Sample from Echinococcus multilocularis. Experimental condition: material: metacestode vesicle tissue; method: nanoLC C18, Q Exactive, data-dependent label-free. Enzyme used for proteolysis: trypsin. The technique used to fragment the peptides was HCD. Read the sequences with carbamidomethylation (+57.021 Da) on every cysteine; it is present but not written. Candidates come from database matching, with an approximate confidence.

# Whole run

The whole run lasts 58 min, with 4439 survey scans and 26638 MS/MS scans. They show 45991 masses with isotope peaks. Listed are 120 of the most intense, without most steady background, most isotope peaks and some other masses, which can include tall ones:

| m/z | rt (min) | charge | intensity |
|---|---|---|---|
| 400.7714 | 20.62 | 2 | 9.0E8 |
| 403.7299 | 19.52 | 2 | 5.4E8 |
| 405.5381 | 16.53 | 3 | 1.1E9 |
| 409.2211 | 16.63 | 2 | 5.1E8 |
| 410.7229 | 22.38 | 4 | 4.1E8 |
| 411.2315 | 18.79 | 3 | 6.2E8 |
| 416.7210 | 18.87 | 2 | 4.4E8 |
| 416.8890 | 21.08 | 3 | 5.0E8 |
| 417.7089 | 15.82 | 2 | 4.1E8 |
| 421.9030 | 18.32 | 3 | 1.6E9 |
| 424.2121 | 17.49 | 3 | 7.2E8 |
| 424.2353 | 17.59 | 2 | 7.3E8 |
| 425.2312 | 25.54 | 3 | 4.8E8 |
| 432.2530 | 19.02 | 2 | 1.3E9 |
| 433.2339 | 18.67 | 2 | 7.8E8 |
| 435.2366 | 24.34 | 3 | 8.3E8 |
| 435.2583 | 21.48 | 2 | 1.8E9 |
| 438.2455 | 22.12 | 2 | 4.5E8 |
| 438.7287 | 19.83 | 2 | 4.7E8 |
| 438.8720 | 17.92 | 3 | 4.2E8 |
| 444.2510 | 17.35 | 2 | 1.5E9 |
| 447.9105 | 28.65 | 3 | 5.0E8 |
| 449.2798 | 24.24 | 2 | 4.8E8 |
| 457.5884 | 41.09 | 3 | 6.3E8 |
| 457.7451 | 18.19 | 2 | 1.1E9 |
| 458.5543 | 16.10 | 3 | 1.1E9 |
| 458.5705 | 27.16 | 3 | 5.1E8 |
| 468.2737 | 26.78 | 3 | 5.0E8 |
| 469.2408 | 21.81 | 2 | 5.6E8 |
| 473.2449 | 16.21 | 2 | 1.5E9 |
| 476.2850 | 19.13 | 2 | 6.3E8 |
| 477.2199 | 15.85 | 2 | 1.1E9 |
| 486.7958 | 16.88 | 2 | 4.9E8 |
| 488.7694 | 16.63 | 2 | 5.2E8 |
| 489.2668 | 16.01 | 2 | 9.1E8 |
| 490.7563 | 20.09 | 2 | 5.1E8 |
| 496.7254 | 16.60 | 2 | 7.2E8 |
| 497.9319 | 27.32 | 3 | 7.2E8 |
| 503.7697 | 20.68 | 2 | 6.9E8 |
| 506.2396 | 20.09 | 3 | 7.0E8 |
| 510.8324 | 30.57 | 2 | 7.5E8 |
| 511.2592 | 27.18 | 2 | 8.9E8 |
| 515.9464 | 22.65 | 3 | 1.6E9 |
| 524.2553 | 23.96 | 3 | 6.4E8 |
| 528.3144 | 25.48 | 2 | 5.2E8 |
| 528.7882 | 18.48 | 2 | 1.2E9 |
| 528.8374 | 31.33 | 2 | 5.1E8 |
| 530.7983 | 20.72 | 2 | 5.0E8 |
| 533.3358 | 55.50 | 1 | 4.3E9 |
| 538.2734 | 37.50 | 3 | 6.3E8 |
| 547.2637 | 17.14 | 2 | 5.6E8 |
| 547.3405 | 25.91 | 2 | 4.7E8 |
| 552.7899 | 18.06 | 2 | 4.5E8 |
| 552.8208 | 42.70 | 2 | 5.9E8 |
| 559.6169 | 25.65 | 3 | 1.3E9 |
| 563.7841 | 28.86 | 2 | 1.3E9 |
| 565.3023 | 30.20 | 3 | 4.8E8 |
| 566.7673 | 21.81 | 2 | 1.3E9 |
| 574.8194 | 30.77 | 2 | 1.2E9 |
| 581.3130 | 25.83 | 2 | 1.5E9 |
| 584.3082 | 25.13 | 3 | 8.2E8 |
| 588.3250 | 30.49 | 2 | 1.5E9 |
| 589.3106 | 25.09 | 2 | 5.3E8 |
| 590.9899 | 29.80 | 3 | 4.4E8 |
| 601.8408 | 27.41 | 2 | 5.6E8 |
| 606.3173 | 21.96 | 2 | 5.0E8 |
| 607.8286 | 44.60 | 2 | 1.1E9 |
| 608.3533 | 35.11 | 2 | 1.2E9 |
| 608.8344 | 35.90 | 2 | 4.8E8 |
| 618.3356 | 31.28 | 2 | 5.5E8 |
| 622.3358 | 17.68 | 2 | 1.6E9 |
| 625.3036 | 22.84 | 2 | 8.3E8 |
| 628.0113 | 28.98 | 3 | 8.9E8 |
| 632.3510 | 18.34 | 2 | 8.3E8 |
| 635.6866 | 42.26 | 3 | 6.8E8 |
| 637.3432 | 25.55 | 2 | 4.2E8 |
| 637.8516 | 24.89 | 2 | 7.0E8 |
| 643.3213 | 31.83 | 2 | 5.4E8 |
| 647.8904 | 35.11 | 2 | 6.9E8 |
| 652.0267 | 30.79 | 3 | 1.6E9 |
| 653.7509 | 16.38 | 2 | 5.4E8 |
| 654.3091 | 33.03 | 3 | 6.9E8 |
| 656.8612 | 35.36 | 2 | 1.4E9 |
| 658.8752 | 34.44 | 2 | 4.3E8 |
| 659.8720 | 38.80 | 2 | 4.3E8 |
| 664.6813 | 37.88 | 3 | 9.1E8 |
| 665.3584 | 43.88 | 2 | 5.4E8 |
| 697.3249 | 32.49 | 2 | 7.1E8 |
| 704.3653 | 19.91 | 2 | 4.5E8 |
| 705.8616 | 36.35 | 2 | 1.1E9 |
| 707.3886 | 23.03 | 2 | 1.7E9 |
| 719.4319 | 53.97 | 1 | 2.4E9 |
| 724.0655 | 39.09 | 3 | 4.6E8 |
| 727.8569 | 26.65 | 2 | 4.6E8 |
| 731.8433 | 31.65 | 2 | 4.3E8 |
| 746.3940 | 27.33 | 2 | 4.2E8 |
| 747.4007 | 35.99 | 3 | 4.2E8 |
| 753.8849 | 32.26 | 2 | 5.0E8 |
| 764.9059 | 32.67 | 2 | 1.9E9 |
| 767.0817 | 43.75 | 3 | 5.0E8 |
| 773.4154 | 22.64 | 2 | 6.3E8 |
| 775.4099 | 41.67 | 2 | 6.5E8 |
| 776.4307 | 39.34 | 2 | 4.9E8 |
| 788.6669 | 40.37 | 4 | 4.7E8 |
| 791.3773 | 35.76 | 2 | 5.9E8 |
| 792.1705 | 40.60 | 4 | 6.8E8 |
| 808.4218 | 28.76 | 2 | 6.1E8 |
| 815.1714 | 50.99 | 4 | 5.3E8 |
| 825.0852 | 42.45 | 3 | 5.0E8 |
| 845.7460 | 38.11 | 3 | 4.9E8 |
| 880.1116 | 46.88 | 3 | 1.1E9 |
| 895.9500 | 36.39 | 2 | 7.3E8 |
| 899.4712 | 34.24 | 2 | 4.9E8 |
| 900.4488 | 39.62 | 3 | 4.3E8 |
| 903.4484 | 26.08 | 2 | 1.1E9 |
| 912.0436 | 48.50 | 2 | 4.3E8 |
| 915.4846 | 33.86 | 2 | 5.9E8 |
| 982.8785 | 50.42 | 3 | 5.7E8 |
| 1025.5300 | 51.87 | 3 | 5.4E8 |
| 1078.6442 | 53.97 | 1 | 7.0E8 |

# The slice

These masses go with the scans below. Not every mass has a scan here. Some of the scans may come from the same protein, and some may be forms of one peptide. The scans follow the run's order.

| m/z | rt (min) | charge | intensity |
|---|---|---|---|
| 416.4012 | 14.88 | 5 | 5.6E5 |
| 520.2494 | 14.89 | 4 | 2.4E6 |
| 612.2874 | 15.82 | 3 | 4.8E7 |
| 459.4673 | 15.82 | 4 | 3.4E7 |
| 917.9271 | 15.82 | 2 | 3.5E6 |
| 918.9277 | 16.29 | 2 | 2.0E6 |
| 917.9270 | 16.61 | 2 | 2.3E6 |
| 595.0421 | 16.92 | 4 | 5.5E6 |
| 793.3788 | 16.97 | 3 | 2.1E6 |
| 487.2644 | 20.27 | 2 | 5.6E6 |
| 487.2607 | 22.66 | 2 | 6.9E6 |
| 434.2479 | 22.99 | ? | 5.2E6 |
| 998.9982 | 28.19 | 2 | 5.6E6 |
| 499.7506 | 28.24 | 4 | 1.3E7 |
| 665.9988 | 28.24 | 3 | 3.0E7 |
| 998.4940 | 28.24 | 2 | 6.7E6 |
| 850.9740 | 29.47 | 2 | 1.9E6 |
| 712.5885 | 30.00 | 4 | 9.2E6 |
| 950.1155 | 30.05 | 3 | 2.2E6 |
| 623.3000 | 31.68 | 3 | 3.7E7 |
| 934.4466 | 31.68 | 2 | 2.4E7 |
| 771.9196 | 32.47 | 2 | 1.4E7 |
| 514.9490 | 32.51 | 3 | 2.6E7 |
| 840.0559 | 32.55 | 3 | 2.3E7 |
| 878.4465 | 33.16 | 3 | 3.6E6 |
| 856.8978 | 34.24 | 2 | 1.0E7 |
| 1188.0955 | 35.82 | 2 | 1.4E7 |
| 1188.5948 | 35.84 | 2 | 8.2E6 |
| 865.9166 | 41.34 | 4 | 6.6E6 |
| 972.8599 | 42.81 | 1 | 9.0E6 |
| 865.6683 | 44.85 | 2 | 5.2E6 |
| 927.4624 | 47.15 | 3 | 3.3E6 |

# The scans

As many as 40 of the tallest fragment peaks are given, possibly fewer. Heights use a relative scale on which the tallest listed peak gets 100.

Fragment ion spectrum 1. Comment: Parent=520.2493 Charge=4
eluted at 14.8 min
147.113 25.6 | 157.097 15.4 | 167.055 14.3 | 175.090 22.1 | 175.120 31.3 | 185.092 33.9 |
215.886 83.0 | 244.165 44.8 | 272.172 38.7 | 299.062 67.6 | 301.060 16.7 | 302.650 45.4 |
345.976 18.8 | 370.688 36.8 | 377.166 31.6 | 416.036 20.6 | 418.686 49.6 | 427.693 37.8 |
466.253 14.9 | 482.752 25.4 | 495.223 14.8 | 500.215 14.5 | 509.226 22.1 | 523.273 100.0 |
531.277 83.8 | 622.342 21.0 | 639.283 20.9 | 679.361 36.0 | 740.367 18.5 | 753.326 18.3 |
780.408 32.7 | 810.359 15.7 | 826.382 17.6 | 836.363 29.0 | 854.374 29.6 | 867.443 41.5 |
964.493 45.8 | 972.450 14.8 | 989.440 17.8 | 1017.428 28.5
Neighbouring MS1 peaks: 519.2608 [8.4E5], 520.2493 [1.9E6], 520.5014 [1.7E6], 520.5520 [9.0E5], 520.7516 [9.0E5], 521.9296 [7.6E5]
Identified fragments:
| m/z | ion |
|---|---|
| 175.120 | y1 |
| 272.172 | y2 |
| 466.253 | y4 |
| 523.273 | y5 |
| 622.342 | y6 |
| 679.361 | y7 |
| 780.408 | y8 |
| 867.443 | y9 |
| 964.493 | y10 |
| 482.752 | y10^2+ |
| 531.277 | y11^2+ |
| 639.283 | b5 |
| 753.326 | b6 |
| 377.166 | b6^2+ |
| 854.374 | b7 |
| 427.693 | b7^2+ |
| 1017.428 | b8 |
| 509.226 | b8^2+ |
| 836.363 | b7-H2O |
| 418.686 | b7-H2O^2+ |
| 500.215 | b8-H2O^2+ |
| 826.382 | b16-H2O^2+ |
| 989.440 | a8 |
| 157.097 | internal-GV |
| 185.092 | internal-PS |
Possible identities: {"SRHEENTYPPSTGVGGHPR": "99%"}

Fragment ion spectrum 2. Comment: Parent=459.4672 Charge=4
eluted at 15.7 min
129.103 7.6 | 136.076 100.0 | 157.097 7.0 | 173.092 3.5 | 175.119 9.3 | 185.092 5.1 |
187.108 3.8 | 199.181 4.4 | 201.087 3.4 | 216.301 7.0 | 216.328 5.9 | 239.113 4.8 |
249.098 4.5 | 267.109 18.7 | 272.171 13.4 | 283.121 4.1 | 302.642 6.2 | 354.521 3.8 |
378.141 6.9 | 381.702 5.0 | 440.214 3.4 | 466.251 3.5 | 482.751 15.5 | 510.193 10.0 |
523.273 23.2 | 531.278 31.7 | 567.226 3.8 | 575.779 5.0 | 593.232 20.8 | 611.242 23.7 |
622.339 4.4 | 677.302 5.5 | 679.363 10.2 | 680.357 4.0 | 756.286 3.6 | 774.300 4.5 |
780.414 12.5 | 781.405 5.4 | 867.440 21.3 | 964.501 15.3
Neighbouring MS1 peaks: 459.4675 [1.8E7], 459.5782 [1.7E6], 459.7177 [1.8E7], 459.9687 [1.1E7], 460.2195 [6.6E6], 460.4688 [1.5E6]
Relative to scan 1, the neutral mass is about 243.13 Da lighter. Recurring here: that scan's y5, y6, y7, y8, y9, y10, y10^2+ and y11^2+. Shifted by that mass: that scan's b6 to 510.193 (b4 here), b7 to 611.242 (b5 here), b8 to 774.300 (b6 here).
Identified fragments:
| m/z | ion |
|---|---|
| 175.119 | y1 |
| 272.171 | y2 |
| 466.251 | y4 |
| 523.273 | y5 |
| 622.339 | y6 |
| 679.363 | y7 |
| 780.414 | y8 |
| 867.440 | y9 |
| 964.501 | y10 |
| 482.751 | y10^2+ |
| 531.278 | y11^2+ |
| 354.521 | y11^3+ |
| 267.109 | b2 |
| 510.193 | b4 |
| 611.242 | b5 |
| 774.300 | b6 |
| 381.702 | y8-H2O^2+ |
| 249.098 | b2-H2O |
| 378.141 | b3-H2O |
| 593.232 | b5-H2O |
| 756.286 | b6-H2O |
| 239.113 | a2 |
| 129.103 | internal-GV-CO |
| 157.097 | internal-GV |
| 185.092 | internal-PS |
| 440.214 | internal-PPSTG |
| 136.076 | imm. Y |
Possible identities: {"HEENTYPPSTGVGGHPR": "99%"}

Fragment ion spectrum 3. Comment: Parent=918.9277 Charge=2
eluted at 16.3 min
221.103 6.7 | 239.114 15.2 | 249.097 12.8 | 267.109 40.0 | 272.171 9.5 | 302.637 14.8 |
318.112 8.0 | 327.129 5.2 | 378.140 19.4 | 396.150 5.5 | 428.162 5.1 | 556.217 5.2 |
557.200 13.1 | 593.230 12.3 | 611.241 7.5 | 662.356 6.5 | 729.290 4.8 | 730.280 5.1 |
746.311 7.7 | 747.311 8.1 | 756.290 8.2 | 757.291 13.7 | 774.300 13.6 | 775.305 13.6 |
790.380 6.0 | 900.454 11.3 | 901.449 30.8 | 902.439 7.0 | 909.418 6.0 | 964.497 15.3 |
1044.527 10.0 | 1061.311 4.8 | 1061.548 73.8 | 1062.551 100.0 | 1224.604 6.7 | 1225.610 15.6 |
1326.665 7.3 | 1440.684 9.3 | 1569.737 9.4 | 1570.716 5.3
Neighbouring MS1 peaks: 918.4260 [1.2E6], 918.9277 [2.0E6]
Identified fragments:
| m/z | ion |
|---|---|
| 272.171 | y2 |
| 964.497 | y10 |
| 1061.548 | y11 |
| 1224.604 | y12 |
| 267.109 | b2 |
| 396.150 | b3 |
| 611.241 | b5 |
| 774.300 | b6 |
| 1044.527 | y11-NH3 |
| 249.097 | b2-H2O |
| 378.140 | b3-H2O |
| 593.230 | b5-H2O |
| 756.290 | b6-H2O |
| 239.114 | a2 |
| 746.311 | a6 |
| 909.418 | p-NH3^2+ |
| 747.311 | a6 M+1 |
| 757.291 | b6-H2O M+1 |
| 775.305 | b6 M+1 |
| 1062.551 | y11 M+1 |
| 1225.610 | y12 M+1 |
Possible identities: {"HEENTYPPSTGVGGHPR with an M+2 precursor": "90%"}

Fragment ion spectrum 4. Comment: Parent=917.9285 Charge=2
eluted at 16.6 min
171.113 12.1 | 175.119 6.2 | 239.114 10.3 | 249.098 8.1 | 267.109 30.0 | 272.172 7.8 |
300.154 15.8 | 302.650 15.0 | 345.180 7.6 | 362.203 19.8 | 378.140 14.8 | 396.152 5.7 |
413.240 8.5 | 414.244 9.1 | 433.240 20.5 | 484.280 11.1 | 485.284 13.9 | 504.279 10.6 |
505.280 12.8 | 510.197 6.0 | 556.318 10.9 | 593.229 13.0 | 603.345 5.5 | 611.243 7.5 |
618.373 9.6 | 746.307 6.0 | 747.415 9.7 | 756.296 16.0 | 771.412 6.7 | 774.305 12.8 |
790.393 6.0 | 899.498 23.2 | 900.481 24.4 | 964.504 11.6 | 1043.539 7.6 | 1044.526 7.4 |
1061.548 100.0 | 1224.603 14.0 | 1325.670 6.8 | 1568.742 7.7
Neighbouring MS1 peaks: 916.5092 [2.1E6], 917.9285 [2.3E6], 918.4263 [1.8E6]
The same neutral mass as scan 2, at another charge. Shared peaks include scan 2's b2, b4, b5, b6, y1, y2 and y10.
Identified fragments:
| m/z | ion |
|---|---|
| 175.119 | y1 |
| 272.172 | y2 |
| 964.504 | y10 |
| 1061.548 | y11 |
| 1224.603 | y12 |
| 1325.670 | y13 |
| 1568.742 | y15 |
| 267.109 | b2 |
| 396.152 | b3 |
| 510.197 | b4 |
| 611.243 | b5 |
| 774.305 | b6 |
| 1043.539 | y11-H2O |
| 1044.526 | y11-NH3 |
| 249.098 | b2-H2O |
| 378.140 | b3-H2O |
| 593.229 | b5-H2O |
| 756.296 | b6-H2O |
| 239.114 | a2 |
| 746.307 | a6 |
| 345.180 | internal-STGV |
Possible identities: {"HEENTYPPSTGVGGHPR": "99%"}

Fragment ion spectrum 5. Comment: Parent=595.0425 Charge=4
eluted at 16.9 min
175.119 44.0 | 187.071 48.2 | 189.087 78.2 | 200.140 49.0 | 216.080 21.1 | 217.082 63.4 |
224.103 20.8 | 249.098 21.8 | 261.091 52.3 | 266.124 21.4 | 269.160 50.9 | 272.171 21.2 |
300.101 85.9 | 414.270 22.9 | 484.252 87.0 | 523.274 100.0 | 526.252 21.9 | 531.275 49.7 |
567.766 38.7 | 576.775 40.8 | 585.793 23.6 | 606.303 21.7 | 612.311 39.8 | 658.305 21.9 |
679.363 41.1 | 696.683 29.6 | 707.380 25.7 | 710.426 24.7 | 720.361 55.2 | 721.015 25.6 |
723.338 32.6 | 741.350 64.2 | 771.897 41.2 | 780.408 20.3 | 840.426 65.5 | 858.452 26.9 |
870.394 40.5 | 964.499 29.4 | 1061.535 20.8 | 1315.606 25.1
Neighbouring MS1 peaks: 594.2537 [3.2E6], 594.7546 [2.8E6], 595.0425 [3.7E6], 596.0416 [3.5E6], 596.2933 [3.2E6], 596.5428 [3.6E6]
Identified fragments:
| m/z | ion |
|---|---|
| 175.119 | y1 |
| 272.171 | y2 |
| 523.274 | y5 |
| 780.408 | y8 |
| 964.499 | y10 |
| 1061.535 | y11 |
| 531.275 | y11^2+ |
| 720.361 | y14^2+ |
| 679.363 | b6 |
| 526.252 | b9^2+ |
| 576.775 | b10^2+ |
| 1315.606 | b11 |
| 658.305 | b11^2+ |
| 567.766 | b10-H2O^2+ |
| 200.140 | a2 |
Possible identities: {"NLASRHEENTYPPSTGVGGHPR with an M+1 precursor": "90%"}

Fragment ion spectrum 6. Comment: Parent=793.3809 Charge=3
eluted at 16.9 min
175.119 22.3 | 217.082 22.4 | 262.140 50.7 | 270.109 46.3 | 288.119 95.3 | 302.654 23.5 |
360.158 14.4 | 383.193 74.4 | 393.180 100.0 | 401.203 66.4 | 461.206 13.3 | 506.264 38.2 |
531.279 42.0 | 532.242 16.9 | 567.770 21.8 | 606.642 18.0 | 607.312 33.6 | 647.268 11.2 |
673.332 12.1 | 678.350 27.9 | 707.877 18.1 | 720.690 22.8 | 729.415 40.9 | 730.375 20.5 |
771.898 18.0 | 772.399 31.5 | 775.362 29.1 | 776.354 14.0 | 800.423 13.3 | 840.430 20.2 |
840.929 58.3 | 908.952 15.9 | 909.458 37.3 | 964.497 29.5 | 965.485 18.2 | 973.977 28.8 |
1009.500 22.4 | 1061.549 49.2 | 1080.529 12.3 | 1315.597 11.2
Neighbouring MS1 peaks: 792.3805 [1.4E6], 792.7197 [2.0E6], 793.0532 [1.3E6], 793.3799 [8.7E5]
Identified fragments:
| m/z | ion |
|---|---|
| 175.119 | y1 |
| 262.140 | y5^2+ |
| 964.497 | y10 |
| 1061.549 | y11 |
| 531.279 | y11^2+ |
Possible identities: {"NLASRHEEN[Deamidated]TYPPSTGVGGHPR with an M+1 precursor": "25%", "NLASRHEENTYPPSTGVGGHPR with an M+2 precursor": "20%", "N[Deamidated]LASRHEENTYPPSTGVGGHPR with an M+1 precursor": "15%"}

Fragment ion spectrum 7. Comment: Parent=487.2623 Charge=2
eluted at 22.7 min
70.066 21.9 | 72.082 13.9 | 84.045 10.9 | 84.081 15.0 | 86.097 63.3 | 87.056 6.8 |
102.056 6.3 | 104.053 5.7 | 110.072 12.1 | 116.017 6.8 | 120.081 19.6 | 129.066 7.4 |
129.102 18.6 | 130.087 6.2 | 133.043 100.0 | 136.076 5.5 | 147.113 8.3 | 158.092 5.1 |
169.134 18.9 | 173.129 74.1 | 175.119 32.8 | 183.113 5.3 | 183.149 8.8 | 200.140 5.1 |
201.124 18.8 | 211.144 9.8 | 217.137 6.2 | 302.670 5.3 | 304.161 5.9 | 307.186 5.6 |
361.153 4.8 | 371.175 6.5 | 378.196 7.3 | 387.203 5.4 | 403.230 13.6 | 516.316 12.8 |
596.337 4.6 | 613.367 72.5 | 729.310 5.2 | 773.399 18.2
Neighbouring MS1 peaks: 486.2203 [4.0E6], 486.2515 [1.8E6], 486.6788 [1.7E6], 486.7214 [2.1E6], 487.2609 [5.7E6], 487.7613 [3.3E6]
Identified fragments:
| m/z | ion |
|---|---|
| 175.119 | y1 |
| 304.161 | y2 |
| 403.230 | y3 |
| 516.316 | y4 |
| 613.367 | y5 |
| 307.186 | y5^2+ |
| 773.399 | y6 |
| 387.203 | y6^2+ |
| 201.124 | b2 |
| 361.153 | b3 |
| 158.092 | y1-NH3 |
| 596.337 | y5-NH3 |
| 378.196 | y6-H2O^2+ |
| 183.113 | b2-H2O |
| 173.129 | a2 |
| 183.149 | internal-PI-CO |
| 211.144 | internal-PI |
| 371.175 | internal-LCP |
| 70.066 | imm. P |
| 72.082 | imm. V |
| 84.045 | imm. E-H2O |
| 86.097 | imm. L/I |
| 102.056 | imm. E |
| 133.043 | imm. C(cam) |
Possible identities: {"SLCPIVER": "99%"}

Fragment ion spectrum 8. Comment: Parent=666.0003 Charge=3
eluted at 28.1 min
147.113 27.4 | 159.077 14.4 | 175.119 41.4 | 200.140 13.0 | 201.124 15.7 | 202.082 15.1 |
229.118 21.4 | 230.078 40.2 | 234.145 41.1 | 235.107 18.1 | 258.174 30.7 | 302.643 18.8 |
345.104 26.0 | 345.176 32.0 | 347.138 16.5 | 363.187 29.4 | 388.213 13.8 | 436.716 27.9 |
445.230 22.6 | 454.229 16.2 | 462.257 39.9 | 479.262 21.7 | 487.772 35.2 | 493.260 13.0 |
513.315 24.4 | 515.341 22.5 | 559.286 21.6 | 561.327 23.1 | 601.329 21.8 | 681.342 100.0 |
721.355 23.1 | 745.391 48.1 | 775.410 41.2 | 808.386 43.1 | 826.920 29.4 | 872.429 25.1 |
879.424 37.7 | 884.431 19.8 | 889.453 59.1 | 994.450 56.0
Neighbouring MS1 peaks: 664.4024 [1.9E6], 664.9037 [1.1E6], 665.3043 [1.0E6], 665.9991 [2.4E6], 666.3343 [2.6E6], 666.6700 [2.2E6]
Identified fragments:
| m/z | ion |
|---|---|
| 147.113 | y1 |
| 234.145 | y2 |
| 363.187 | y3 |
| 462.257 | y4 |
| 561.327 | y5 |
| 721.355 | y6 |
| 808.386 | y7 |
| 879.424 | y8 |
| 994.450 | y9 |
| 513.315 | b4 |
| 775.410 | b6 |
| 388.213 | b6^2+ |
| 889.453 | b7 |
| 445.230 | b7^2+ |
| 559.286 | b9^2+ |
| 345.176 | y3-H2O |
| 872.429 | b7-NH3 |
| 436.716 | b7-NH3^2+ |
| 493.260 | b8-NH3^2+ |
| 159.077 | internal-AS |
| 201.124 | internal-ID-CO |
| 202.082 | internal-DN-CO |
| 229.118 | internal-ID |
| 230.078 | internal-DN |
| 347.138 | internal-SCV |
Possible identities: {"KRIDFDNLDASCVVESK": "99%"}

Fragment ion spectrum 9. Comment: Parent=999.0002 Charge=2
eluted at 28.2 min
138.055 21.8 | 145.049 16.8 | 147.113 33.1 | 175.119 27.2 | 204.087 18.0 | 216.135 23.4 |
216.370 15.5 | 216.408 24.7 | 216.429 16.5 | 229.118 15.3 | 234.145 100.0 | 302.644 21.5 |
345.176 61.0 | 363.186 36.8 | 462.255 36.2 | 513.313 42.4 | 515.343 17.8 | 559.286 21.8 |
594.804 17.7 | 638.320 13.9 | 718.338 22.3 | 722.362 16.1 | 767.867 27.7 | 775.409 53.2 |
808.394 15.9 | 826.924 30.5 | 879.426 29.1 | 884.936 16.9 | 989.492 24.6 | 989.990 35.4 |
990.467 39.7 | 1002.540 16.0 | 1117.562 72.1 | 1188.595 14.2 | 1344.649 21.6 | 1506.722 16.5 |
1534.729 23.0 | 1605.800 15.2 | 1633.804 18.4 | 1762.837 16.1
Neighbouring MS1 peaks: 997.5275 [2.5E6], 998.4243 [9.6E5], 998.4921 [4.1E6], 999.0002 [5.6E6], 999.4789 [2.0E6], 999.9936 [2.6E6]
Identified fragments:
| m/z | ion |
|---|---|
| 147.113 | y1 |
| 234.145 | y2 |
| 363.186 | y3 |
| 462.255 | y4 |
| 808.394 | y7 |
| 879.426 | y8 |
| 513.313 | b4 |
| 775.409 | b6 |
| 1002.540 | b8 |
| 1117.562 | b9 |
| 559.286 | b9^2+ |
| 1188.595 | b10 |
| 594.804 | b10^2+ |
| 638.320 | b11^2+ |
| 718.338 | b12^2+ |
| 1534.729 | b13 |
| 767.867 | b13^2+ |
| 1633.804 | b14 |
| 1762.837 | b15 |
| 216.135 | y2-H2O |
| 345.176 | y3-H2O |
| 1605.800 | a14 |
| 989.492 | p-H2O^2+ |
| 989.990 | p-NH3^2+ |
| 229.118 | internal-ID |
Possible identities: {"KRIDFDNLDASCVVESK with an M+1 precursor": "99%"}

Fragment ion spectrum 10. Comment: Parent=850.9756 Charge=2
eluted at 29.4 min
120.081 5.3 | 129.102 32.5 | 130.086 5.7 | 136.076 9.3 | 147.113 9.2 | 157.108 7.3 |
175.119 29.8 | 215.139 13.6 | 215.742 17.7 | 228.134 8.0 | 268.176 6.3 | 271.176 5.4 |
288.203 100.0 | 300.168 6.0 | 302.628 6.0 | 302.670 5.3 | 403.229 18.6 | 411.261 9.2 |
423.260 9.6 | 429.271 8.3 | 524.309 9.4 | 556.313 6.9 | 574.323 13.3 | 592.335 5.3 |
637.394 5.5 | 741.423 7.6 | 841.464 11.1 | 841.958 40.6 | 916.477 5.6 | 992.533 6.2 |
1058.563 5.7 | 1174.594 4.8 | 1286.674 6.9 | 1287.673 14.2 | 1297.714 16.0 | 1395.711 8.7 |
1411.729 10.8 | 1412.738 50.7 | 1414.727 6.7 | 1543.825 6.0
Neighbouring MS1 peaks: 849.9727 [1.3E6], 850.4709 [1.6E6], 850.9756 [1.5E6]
Identified fragments:
| m/z | ion |
|---|---|
| 175.119 | y1 |
| 288.203 | y2 |
| 403.229 | y3 |
| 1286.674 | y11 |
| 1414.727 | y12 |
| 841.464 | b7 |
| 1411.729 | b12 |
| 157.108 | y1-H2O |
| 271.176 | y2-NH3 |
| 268.176 | b2-NH3 |
| 1287.673 | y11 M+1 |
| 1412.738 | b12 M+1 |
Possible identities: {"RKQPVTMLNIDDLR with an M+2 precursor": "90%"}

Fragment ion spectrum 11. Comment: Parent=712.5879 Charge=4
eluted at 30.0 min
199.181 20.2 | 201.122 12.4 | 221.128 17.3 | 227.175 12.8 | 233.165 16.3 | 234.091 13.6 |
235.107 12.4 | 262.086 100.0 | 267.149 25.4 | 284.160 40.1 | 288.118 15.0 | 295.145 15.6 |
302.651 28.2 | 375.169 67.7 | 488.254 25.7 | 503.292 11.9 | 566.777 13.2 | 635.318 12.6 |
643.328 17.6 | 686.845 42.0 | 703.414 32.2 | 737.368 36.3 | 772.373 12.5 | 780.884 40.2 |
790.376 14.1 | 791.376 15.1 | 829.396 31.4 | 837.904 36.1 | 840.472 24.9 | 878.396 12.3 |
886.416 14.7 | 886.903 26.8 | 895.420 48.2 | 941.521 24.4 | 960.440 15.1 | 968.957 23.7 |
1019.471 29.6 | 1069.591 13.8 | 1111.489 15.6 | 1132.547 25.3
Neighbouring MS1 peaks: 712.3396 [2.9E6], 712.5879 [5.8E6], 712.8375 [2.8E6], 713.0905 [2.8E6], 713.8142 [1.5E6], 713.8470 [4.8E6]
Identified fragments:
| m/z | ion |
|---|---|
| 503.292 | y4 |
| 703.414 | y6 |
| 840.472 | y7 |
| 941.521 | y8 |
| 643.328 | y11^2+ |
| 686.845 | y12^2+ |
| 737.368 | y13^2+ |
| 780.884 | y14^2+ |
| 837.904 | y15^2+ |
| 895.420 | y16^2+ |
| 968.957 | y17^2+ |
| 1019.471 | y18^2+ |
| 262.086 | b2 |
| 375.169 | b3 |
| 488.254 | b4 |
| 635.318 | b5 |
| 772.373 | y14-NH3^2+ |
| 829.396 | y15-NH3^2+ |
| 886.416 | y16-H2O^2+ |
| 886.903 | y16-NH3^2+ |
| 960.440 | y17-NH3^2+ |
| 791.376 | b7-H2O |
| 234.091 | a2 |
| 199.181 | internal-II-CO |
| 201.122 | internal-SL |
| 227.175 | internal-II |
| 235.107 | internal-FS |
Possible identities: {"TCIIFSSTFDNSTSSEQTHSLRAEK with an M+1 precursor": "99%"}

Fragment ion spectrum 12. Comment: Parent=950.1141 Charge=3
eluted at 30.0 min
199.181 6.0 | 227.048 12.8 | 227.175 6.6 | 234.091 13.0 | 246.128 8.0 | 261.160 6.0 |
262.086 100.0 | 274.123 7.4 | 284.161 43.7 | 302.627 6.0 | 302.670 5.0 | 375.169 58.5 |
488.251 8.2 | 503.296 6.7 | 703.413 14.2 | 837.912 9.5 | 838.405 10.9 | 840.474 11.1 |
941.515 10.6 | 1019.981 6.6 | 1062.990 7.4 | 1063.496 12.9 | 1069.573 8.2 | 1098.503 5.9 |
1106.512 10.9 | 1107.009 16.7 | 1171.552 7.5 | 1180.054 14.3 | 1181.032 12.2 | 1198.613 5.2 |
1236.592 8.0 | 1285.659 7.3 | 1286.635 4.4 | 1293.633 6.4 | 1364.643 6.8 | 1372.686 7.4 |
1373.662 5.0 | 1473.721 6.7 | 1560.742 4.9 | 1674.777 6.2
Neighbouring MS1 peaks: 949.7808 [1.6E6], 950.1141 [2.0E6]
Identified fragments:
| m/z | ion |
|---|---|
| 503.296 | y4 |
| 703.413 | y6 |
| 840.474 | y7 |
| 941.515 | y8 |
| 1069.573 | y9 |
| 1198.613 | y10 |
| 1285.659 | y11 |
| 1372.686 | y12 |
| 1473.721 | y13 |
| 1560.742 | y14 |
| 1674.777 | y15 |
| 837.912 | y15^2+ |
| 1062.990 | y19^2+ |
| 1106.512 | y20^2+ |
| 1180.054 | y21^2+ |
| 1236.592 | y22^2+ |
| 262.086 | b2 |
| 375.169 | b3 |
| 488.251 | b4 |
| 1171.552 | y21-NH3^2+ |
| 1364.643 | y24-NH3^2+ |
| 234.091 | a2 |
| 199.181 | internal-II-CO |
| 227.175 | internal-II |
| 246.128 | internal-CI-CO |
| 261.160 | internal-IF |
| 274.123 | internal-CI |
| 1063.496 | y19^2+ M+1 |
| 1107.009 | y20^2+ M+1 |
Possible identities: {"TCIIFSSTFDNSTSSEQTHSLRAEK with an M+2 precursor": "98%"}

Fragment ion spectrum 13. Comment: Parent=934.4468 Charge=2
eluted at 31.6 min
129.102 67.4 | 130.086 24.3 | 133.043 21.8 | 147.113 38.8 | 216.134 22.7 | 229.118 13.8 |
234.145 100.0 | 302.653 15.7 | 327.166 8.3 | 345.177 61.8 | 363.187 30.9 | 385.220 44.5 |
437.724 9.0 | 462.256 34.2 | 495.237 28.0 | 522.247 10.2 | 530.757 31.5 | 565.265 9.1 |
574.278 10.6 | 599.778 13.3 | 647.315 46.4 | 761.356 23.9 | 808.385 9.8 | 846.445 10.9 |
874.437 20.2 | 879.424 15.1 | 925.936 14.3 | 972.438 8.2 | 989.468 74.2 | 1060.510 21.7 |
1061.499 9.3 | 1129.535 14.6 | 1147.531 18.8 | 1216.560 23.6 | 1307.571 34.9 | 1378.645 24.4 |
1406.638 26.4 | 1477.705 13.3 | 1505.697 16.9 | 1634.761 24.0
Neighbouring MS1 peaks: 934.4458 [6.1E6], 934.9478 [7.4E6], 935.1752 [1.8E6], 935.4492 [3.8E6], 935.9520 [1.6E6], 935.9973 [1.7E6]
Compared with scan 8, this peptide measures about 128.10 Da lighter. The peaks in common include that scan's y1, y2, y3, y4, y7 and y8. Shifted by that mass, divided by the ion's charge: scan 8's b4 to 385.220 (b3 here), b6 to 647.315 (b5 here), b7 to 761.356 (b6 here), b9^2+ to 495.237 (b8^2+ here).
Identified fragments:
| m/z | ion |
|---|---|
| 147.113 | y1 |
| 234.145 | y2 |
| 363.187 | y3 |
| 462.256 | y4 |
| 808.385 | y7 |
| 879.424 | y8 |
| 385.220 | b3 |
| 647.315 | b5 |
| 761.356 | b6 |
| 874.437 | b7 |
| 989.468 | b8 |
| 495.237 | b8^2+ |
| 1060.510 | b9 |
| 530.757 | b9^2+ |
| 1147.531 | b10 |
| 574.278 | b10^2+ |
| 1307.571 | b11 |
| 1406.638 | b12 |
| 1505.697 | b13 |
| 1634.761 | b14 |
| 129.102 | y1-H2O |
| 130.086 | y1-NH3 |
| 216.134 | y2-H2O |
| 345.177 | y3-H2O |
| 972.438 | b8-NH3 |
| 522.247 | b9-NH3^2+ |
| 1129.535 | b10-H2O |
| 565.265 | b10-H2O^2+ |
| 846.445 | a7 |
| 1378.645 | a12 |
| 1477.705 | a13 |
| 925.936 | p-NH3^2+ |
| 229.118 | internal-ID |
| 133.043 | imm. C(cam) |
Possible identities: {"RIDFDNLDASCVVESK": "99%"}

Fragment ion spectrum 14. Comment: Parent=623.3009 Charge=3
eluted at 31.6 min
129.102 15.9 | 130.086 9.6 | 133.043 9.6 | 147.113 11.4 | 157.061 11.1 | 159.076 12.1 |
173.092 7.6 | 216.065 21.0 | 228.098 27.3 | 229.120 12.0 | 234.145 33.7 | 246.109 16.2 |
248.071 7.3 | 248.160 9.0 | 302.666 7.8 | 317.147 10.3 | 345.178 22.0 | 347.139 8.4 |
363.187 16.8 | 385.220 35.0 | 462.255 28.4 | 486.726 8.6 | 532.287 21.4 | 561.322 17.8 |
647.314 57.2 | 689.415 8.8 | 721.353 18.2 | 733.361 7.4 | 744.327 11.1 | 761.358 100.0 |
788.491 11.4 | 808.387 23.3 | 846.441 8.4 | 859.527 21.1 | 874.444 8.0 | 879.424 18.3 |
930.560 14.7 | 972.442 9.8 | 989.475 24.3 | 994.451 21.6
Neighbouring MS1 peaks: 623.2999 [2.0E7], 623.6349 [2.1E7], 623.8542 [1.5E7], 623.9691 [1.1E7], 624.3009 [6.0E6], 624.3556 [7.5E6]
The same neutral mass as scan 13, at another charge and at about the same time. Shared peaks include that scan's b7, b8, y1, y2, y3, y4, y7 and y8.
Identified fragments:
| m/z | ion |
|---|---|
| 147.113 | y1 |
| 234.145 | y2 |
| 363.187 | y3 |
| 462.255 | y4 |
| 561.322 | y5 |
| 721.353 | y6 |
| 808.387 | y7 |
| 879.424 | y8 |
| 994.451 | y9 |
| 385.220 | b3 |
| 532.287 | b4 |
| 647.314 | b5 |
| 761.358 | b6 |
| 874.444 | b7 |
| 989.475 | b8 |
| 129.102 | y1-H2O |
| 130.086 | y1-NH3 |
| 345.178 | y3-H2O |
| 173.092 | y3-H2O^2+ |
| 744.327 | b6-NH3 |
| 972.442 | b8-NH3 |
| 486.726 | b8-NH3^2+ |
| 733.361 | a6 |
| 159.076 | internal-AS |
| 229.120 | internal-ID |
| 248.071 | internal-SC |
| 347.139 | internal-SCV |
| 133.043 | imm. C(cam) |
Possible identities: {"RIDFDNLDASCVVESK": "99%"}

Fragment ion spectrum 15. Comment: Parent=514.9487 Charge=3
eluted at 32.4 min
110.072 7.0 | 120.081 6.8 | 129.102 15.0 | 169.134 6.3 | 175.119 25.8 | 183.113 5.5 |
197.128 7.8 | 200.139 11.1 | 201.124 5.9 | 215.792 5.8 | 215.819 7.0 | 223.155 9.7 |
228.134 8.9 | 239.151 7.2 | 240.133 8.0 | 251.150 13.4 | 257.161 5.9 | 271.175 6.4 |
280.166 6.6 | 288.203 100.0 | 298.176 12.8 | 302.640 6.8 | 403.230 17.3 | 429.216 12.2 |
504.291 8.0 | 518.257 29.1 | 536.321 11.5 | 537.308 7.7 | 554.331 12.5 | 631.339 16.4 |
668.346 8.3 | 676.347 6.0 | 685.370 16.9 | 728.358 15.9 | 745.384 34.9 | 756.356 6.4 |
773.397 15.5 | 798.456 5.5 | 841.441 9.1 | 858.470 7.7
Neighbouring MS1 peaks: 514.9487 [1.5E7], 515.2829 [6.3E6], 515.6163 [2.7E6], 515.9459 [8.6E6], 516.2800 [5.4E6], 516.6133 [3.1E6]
Identified fragments:
| m/z | ion |
|---|---|
| 175.119 | y1 |
| 288.203 | y2 |
| 403.230 | y3 |
| 518.257 | y4 |
| 631.339 | y5 |
| 745.384 | y6 |
| 858.470 | y7 |
| 257.161 | b2 |
| 554.331 | b5 |
| 685.370 | b6 |
| 798.456 | b7 |
| 271.175 | y2-NH3 |
| 728.358 | y6-NH3 |
| 841.441 | y7-NH3 |
| 239.151 | b2-H2O |
| 240.133 | b2-NH3 |
| 120.081 | b2-H2O^2+ |
| 536.321 | b5-H2O |
| 537.308 | b5-NH3 |
| 668.346 | b6-NH3 |
| 504.291 | b9-H2O^2+ |
| 676.347 | b12-NH3^2+ |
| 169.134 | internal-PV-CO |
| 183.113 | internal-VT-H2O |
| 197.128 | internal-PV |
| 200.139 | internal-LN-CO |
| 201.124 | internal-VT |
| 228.134 | internal-LN |
| 280.166 | internal-PVT-H2O |
| 298.176 | internal-PVT |
| 429.216 | internal-PVTM |
Possible identities: {"KQPVTMLNIDDLR": "99%"}

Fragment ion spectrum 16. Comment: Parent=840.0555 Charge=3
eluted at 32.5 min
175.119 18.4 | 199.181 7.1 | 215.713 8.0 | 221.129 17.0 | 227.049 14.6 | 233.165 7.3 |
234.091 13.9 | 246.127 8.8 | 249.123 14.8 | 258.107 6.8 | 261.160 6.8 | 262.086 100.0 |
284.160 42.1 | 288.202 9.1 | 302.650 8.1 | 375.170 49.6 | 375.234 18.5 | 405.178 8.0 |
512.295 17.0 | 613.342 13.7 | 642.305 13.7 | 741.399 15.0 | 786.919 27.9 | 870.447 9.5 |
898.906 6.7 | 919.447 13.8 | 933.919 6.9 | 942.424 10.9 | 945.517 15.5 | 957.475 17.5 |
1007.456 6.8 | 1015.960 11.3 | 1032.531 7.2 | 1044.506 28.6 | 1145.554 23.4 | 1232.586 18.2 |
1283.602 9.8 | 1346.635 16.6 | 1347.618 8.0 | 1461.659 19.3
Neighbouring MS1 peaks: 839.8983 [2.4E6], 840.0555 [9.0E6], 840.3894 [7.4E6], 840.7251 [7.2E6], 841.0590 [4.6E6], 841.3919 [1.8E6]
Identified fragments:
| m/z | ion |
|---|---|
| 175.119 | y1 |
| 288.202 | y2 |
| 375.234 | y3 |
| 512.295 | y4 |
| 613.342 | y5 |
| 741.399 | y6 |
| 870.447 | y7 |
| 957.475 | y8 |
| 1044.506 | y9 |
| 1145.554 | y10 |
| 1232.586 | y11 |
| 1346.635 | y12 |
| 1461.659 | y13 |
| 898.906 | y16^2+ |
| 942.424 | y17^2+ |
| 1015.960 | y18^2+ |
| 262.086 | b2 |
| 375.170 | b3 |
| 234.091 | a2 |
| 221.129 | internal-TF-CO |
| 233.165 | internal-IF-CO |
| 249.123 | internal-TF |
| 258.107 | internal-EQ |
| 261.160 | internal-IF |
Possible identities: {"TCIIFSSTFDNSTSSEQTHSLR": "99%"}

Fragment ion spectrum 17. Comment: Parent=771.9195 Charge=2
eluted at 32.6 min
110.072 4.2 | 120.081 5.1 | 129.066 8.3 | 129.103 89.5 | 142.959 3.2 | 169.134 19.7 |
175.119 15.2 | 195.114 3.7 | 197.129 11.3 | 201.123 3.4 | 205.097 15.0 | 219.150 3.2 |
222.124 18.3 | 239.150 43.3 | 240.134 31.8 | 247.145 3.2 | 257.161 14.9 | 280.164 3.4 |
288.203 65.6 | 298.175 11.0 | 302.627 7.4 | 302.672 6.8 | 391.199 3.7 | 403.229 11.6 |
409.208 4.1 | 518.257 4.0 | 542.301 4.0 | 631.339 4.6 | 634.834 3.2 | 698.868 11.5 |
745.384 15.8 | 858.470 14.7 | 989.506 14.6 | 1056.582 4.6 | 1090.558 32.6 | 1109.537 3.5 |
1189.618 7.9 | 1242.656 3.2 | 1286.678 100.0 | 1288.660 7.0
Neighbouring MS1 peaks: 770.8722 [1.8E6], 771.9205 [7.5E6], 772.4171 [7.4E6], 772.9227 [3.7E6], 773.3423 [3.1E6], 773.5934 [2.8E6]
Same neutral mass as scan 15, in a different charge state and at about the same time. Shared peaks include that scan's b2, y1, y2, y3, y4, y5, y6 and y7.
Identified fragments:
| m/z | ion |
|---|---|
| 175.119 | y1 |
| 288.203 | y2 |
| 403.229 | y3 |
| 518.257 | y4 |
| 631.339 | y5 |
| 745.384 | y6 |
| 858.470 | y7 |
| 989.506 | y8 |
| 1090.558 | y9 |
| 1189.618 | y10 |
| 1286.678 | y11 |
| 257.161 | b2 |
| 634.834 | y11-H2O^2+ |
| 698.868 | y12-H2O^2+ |
| 239.150 | b2-H2O |
| 240.134 | b2-NH3 |
| 169.134 | internal-PV-CO |
| 197.129 | internal-PV |
| 201.123 | internal-VT |
| 280.164 | internal-PVT-H2O |
| 298.175 | internal-PVT |
| 542.301 | internal-PVTML |
Possible identities: {"KQPVTMLNIDDLR": "99%"}

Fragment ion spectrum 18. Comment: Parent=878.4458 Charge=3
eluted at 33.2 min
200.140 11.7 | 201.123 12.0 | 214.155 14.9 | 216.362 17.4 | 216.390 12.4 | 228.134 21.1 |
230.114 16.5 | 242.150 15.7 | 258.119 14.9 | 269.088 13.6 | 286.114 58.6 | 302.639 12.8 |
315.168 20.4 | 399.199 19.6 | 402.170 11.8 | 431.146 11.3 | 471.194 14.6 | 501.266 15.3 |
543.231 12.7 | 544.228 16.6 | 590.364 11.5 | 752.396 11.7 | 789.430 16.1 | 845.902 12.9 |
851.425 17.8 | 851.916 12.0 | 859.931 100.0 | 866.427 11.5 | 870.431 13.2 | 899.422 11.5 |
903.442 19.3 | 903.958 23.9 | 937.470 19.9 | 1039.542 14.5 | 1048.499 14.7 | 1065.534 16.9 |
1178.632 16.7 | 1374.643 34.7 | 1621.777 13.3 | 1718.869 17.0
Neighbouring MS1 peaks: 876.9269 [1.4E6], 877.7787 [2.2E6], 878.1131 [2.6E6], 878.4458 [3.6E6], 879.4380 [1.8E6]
Identified fragments:
| m/z | ion |
|---|---|
| 752.396 | y7 |
| 866.427 | y8 |
| 937.470 | y9 |
| 1065.534 | y10 |
| 1178.632 | y11 |
| 1621.777 | y15 |
| 1718.869 | y16 |
| 859.931 | y16^2+ |
| 903.442 | y17^2+ |
| 286.114 | b3 |
| 399.199 | b4 |
| 1048.499 | y10-NH3 |
| 851.425 | y16-NH3^2+ |
| 269.088 | b3-NH3 |
| 258.119 | a3 |
| 200.140 | internal-NI-CO |
| 201.123 | internal-IS |
| 214.155 | internal-QI-CO |
| 228.134 | internal-NI |
| 242.150 | internal-QI |
| 315.168 | internal-NIS |
Possible identities: {"NGNISVQISPPNTMIQANGGFSKEK with an M+2 precursor": "90%"}

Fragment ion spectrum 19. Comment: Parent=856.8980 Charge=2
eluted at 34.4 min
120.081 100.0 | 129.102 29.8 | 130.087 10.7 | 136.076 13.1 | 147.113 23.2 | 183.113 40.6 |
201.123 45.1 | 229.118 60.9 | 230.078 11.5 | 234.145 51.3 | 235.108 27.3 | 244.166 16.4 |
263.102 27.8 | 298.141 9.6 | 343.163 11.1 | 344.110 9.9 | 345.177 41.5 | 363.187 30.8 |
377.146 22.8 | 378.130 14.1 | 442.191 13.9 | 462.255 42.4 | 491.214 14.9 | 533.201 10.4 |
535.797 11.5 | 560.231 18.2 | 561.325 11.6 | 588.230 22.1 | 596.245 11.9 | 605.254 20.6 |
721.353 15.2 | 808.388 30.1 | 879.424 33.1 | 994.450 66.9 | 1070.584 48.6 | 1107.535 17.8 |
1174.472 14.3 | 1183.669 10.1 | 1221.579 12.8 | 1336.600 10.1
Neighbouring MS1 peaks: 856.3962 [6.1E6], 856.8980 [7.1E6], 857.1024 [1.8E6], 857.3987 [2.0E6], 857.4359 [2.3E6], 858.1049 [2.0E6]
Identified fragments:
| m/z | ion |
|---|---|
| 147.113 | y1 |
| 234.145 | y2 |
| 363.187 | y3 |
| 462.255 | y4 |
| 561.325 | y5 |
| 721.353 | y6 |
| 808.388 | y7 |
| 879.424 | y8 |
| 994.450 | y9 |
| 1107.535 | y10 |
| 1221.579 | y11 |
| 1336.600 | y12 |
| 229.118 | b2 |
| 491.214 | b4 |
| 605.254 | b5 |
| 129.102 | y1-H2O |
| 130.087 | y1-NH3 |
| 345.177 | y3-H2O |
| 588.230 | b5-NH3 |
| 201.123 | a2 |
| 230.078 | internal-DN |
| 235.108 | internal-DF-CO |
| 263.102 | internal-DF |
| 343.163 | internal-DNL |
| 377.146 | internal-FDN |
| 378.130 | internal-DFD |
| 120.081 | imm. F |
Possible identities: {"IDFDNLDASCVVESK with an M+1 precursor": "99%"}

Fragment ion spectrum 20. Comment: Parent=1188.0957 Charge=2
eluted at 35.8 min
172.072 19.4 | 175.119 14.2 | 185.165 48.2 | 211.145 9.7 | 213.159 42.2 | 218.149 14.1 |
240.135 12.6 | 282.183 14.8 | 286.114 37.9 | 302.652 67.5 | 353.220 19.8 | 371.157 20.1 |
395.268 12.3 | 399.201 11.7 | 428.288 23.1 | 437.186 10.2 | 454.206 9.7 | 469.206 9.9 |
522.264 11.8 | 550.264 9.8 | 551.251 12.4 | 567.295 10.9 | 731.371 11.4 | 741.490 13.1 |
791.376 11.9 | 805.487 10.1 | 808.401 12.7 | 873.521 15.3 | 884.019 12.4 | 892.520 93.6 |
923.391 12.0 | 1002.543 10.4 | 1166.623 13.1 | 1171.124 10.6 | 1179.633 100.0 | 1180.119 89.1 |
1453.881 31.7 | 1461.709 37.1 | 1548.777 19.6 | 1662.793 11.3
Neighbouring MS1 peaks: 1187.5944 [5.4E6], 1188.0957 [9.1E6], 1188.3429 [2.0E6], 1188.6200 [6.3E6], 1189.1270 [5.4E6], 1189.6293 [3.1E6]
Identified fragments:
| m/z | ion |
|---|---|
| 808.401 | y8 |
| 1461.709 | y14 |
| 731.371 | y14^2+ |
| 1548.777 | y15 |
| 172.072 | b2 |
| 286.114 | b3 |
| 399.201 | b4 |
| 791.376 | y8-NH3 |
| 469.206 | b5-NH3 |
| 567.295 | b6-H2O |
Possible identities: {"NGNISVQISPPNTMIQANGGFSK with an M+1 precursor": "90%"}

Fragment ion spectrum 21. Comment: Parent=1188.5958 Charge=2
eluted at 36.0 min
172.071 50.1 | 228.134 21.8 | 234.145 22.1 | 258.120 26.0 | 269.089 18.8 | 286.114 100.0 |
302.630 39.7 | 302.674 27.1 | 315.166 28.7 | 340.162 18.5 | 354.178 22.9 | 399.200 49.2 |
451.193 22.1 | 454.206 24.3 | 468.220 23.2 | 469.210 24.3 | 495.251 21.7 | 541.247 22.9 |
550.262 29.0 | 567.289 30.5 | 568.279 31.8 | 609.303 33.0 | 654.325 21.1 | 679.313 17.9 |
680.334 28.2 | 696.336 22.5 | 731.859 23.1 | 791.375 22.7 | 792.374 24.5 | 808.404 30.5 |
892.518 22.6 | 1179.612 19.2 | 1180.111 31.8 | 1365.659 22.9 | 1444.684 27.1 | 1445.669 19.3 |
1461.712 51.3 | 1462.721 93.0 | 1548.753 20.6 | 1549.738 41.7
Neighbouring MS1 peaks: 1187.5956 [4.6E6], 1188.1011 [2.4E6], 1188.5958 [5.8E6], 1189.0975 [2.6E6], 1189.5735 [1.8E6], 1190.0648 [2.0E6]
Identified fragments:
| m/z | ion |
|---|---|
| 234.145 | y2 |
| 495.251 | y5 |
| 609.303 | y6 |
| 680.334 | y7 |
| 808.404 | y8 |
| 1461.712 | y14 |
| 1548.753 | y15 |
| 172.071 | b2 |
| 286.114 | b3 |
| 399.200 | b4 |
| 791.375 | y8-NH3 |
| 1444.684 | y14-NH3 |
| 269.089 | b3-NH3 |
| 468.220 | b5-H2O |
| 469.210 | b5-NH3 |
| 567.289 | b6-H2O |
| 568.279 | b6-NH3 |
| 696.336 | b7-NH3 |
| 1549.738 | b15-NH3 |
| 258.120 | a3 |
| 228.134 | internal-NI |
| 315.166 | internal-NIS |
| 541.247 | internal-PPNTM |
| 654.325 | internal-PPNTMI |
| 792.374 | y8-NH3 M+1 |
| 1462.721 | y14 M+1 |
Possible identities: {"NGNISVQISPPNTMIQANGGFSK with an M+2 precursor": "45%", "NGNISVQISPPN[Deamidated]TMIQANGGFSK with an M+1 precursor": "45%"}

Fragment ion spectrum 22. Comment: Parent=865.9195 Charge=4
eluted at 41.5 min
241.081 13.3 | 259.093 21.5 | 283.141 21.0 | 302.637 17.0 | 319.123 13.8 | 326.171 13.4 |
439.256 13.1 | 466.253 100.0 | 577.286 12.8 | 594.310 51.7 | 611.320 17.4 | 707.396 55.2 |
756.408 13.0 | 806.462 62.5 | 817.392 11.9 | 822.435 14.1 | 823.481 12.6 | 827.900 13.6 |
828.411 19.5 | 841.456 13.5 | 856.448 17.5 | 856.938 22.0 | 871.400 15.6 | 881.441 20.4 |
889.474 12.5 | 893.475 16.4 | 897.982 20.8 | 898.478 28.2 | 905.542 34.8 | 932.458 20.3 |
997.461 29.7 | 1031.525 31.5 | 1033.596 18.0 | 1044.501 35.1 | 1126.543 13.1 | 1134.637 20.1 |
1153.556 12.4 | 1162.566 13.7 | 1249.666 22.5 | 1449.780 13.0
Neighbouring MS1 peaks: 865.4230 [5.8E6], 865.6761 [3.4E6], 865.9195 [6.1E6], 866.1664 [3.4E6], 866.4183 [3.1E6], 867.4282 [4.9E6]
Identified fragments:
| m/z | ion |
|---|---|
| 466.253 | y4 |
| 594.310 | y5 |
| 707.396 | y6 |
| 806.462 | y7 |
| 1033.596 | y9 |
| 1134.637 | y10 |
| 1249.666 | y11 |
| 1449.780 | y13 |
| 932.458 | b8 |
| 1031.525 | b9 |
| 1162.566 | b10 |
| 577.286 | y5-NH3 |
| 241.081 | internal-EE-H2O |
| 259.093 | internal-EE |
| 283.141 | internal-QPG |
Possible identities: {"TLTTEKEEVMEEELCWSLDTQVVIQPGHR with an M+3 precursor": "90%"}

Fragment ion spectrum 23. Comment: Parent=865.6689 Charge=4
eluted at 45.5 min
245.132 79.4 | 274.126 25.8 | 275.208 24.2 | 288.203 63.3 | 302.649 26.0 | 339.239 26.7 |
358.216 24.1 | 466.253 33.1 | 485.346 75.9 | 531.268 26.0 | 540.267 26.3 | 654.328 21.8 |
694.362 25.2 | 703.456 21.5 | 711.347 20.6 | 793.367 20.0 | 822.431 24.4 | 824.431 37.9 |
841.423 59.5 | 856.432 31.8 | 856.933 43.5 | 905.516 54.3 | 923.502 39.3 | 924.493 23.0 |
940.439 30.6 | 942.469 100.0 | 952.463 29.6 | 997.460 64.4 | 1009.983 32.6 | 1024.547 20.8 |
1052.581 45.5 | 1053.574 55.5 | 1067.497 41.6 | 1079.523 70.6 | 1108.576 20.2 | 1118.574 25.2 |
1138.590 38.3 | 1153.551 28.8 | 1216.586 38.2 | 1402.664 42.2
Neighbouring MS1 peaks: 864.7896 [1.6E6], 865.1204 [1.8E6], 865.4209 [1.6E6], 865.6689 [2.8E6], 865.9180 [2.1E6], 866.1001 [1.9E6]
Identified fragments:
| m/z | ion |
|---|---|
| 288.203 | y2 |
| 841.423 | y6 |
| 942.469 | y7 |
| 1079.523 | y8 |
| 540.267 | y8^2+ |
| 1216.586 | y9 |
| 1402.664 | y10 |
| 822.431 | y12^2+ |
| 531.268 | y8-H2O^2+ |
Possible identities: {"YPIEHGIVTNWDDM[Oxidation]EKIWHHTFYNELR": "90%"}

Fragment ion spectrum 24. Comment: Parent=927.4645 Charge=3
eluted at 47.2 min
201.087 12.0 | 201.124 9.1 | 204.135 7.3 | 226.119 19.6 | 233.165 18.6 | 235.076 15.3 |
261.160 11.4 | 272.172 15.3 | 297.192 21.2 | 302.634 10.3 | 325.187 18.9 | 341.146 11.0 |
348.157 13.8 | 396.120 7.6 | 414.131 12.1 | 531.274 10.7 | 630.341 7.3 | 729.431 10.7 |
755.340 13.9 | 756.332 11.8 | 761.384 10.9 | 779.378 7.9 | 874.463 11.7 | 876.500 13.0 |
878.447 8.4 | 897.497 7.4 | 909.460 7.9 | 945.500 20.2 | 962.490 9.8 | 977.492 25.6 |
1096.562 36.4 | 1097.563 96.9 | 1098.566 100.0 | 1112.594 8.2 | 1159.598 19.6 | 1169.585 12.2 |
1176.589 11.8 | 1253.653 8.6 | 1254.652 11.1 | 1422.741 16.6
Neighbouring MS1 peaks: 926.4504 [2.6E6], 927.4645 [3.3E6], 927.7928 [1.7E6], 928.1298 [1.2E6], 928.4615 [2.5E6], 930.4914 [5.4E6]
Identified fragments:
| m/z | ion |
|---|---|
| 204.135 | y2 |
| 1169.585 | y10 |
| 876.500 | b8 |
| 1176.589 | b11 |
| 1422.741 | y13-H2O |
Possible identities: {"TKADFVITEGNYTGIFQVDTVFEGK with an M+1 precursor": "50%"}

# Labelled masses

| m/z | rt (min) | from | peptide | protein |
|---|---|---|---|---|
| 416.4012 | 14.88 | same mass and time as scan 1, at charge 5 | SRHEENTYPPSTGVGGHPR | Expressed conserved protein (A0A087VZT3) |
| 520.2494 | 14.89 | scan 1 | SRHEENTYPPSTGVGGHPR | Expressed conserved protein (A0A087VZT3) |
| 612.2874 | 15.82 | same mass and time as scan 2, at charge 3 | HEENTYPPSTGVGGHPR | Expressed conserved protein (A0A087VZT3) |
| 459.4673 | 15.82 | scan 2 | HEENTYPPSTGVGGHPR | Expressed conserved protein (A0A087VZT3) |
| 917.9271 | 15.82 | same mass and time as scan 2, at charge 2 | HEENTYPPSTGVGGHPR | Expressed conserved protein (A0A087VZT3) |
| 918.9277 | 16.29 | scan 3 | HEENTYPPSTGVGGHPR with an M+2 precursor | Expressed conserved protein (A0A087VZT3) |
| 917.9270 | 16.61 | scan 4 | HEENTYPPSTGVGGHPR | Expressed conserved protein (A0A087VZT3) |
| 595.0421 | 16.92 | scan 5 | NLASRHEENTYPPSTGVGGHPR with an M+1 precursor | Expressed conserved protein (A0A087VZT3) |
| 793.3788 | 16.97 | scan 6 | NLASRHEEN[Deamidated]TYPPSTGVGGHPR with an M+1 precursor (only a guess) | Expressed conserved protein (A0A087VZT3), if the peptide is right |
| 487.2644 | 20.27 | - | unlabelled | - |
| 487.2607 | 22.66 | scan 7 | SLCPIVER | Ribosomal protein (A0A087W1T4) |
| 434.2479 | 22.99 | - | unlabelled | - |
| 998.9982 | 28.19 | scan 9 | KRIDFDNLDASCVVESK with an M+1 precursor | Expressed conserved protein (A0A087VZT3) |
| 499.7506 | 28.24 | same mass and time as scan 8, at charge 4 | KRIDFDNLDASCVVESK | Expressed conserved protein (A0A087VZT3) |
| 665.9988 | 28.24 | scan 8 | KRIDFDNLDASCVVESK | Expressed conserved protein (A0A087VZT3) |
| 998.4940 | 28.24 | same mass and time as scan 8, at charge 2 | KRIDFDNLDASCVVESK | Expressed conserved protein (A0A087VZT3) |
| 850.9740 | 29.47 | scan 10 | RKQPVTMLNIDDLR with an M+2 precursor | Expressed conserved protein (A0A087VZT3) |
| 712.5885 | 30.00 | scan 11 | TCIIFSSTFDNSTSSEQTHSLRAEK with an M+1 precursor | Expressed conserved protein (A0A087VZT3) |
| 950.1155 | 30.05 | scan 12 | TCIIFSSTFDNSTSSEQTHSLRAEK with an M+2 precursor | Expressed conserved protein (A0A087VZT3) |
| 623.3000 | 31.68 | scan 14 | RIDFDNLDASCVVESK | Expressed conserved protein (A0A087VZT3) |
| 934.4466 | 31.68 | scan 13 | RIDFDNLDASCVVESK | Expressed conserved protein (A0A087VZT3) |
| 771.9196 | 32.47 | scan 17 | KQPVTMLNIDDLR | Expressed conserved protein (A0A087VZT3) |
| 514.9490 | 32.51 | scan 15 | KQPVTMLNIDDLR | Expressed conserved protein (A0A087VZT3) |
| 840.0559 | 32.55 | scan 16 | TCIIFSSTFDNSTSSEQTHSLR | Expressed conserved protein (A0A087VZT3) |
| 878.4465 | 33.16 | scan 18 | NGNISVQISPPNTMIQANGGFSKEK with an M+2 precursor | Expressed conserved protein (A0A087VZT3) |
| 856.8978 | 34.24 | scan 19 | IDFDNLDASCVVESK with an M+1 precursor | Expressed conserved protein (A0A087VZT3) |
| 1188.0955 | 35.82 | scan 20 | NGNISVQISPPNTMIQANGGFSK with an M+1 precursor | Expressed conserved protein (A0A087VZT3) |
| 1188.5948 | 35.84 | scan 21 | NGNISVQISPPNTMIQANGGFSK with an M+2 precursor (uncertain) | Expressed conserved protein (A0A087VZT3) |
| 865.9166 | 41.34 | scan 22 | TLTTEKEEVMEEELCWSLDTQVVIQPGHR with an M+3 precursor | Expressed conserved protein (A0A087VZT3) |
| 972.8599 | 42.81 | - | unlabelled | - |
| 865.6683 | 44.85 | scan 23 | YPIEHGIVTNWDDM[Oxidation]EKIWHHTFYNELR | Actin cytoplasmic type 5 (A0A087VX00) |
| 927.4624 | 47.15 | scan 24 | TKADFVITEGNYTGIFQVDTVFEGK with an M+1 precursor (uncertain) | Expressed conserved protein (A0A087VZT3), if the peptide is right |

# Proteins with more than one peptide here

- Scans 1, 2, 3, 4, 5, 8, 9, 10, 11, 12, 13, 14, 15, 16, 17, 18, 19, 20, 21 and 22: 13 peptides of Expressed conserved protein (EmuJ_000170100, A0A087VZT3). These scans cover residues 34-50, 55-101, 118-171 and 205-218 of its 263 residues. Scans 6 and 24 may belong here too.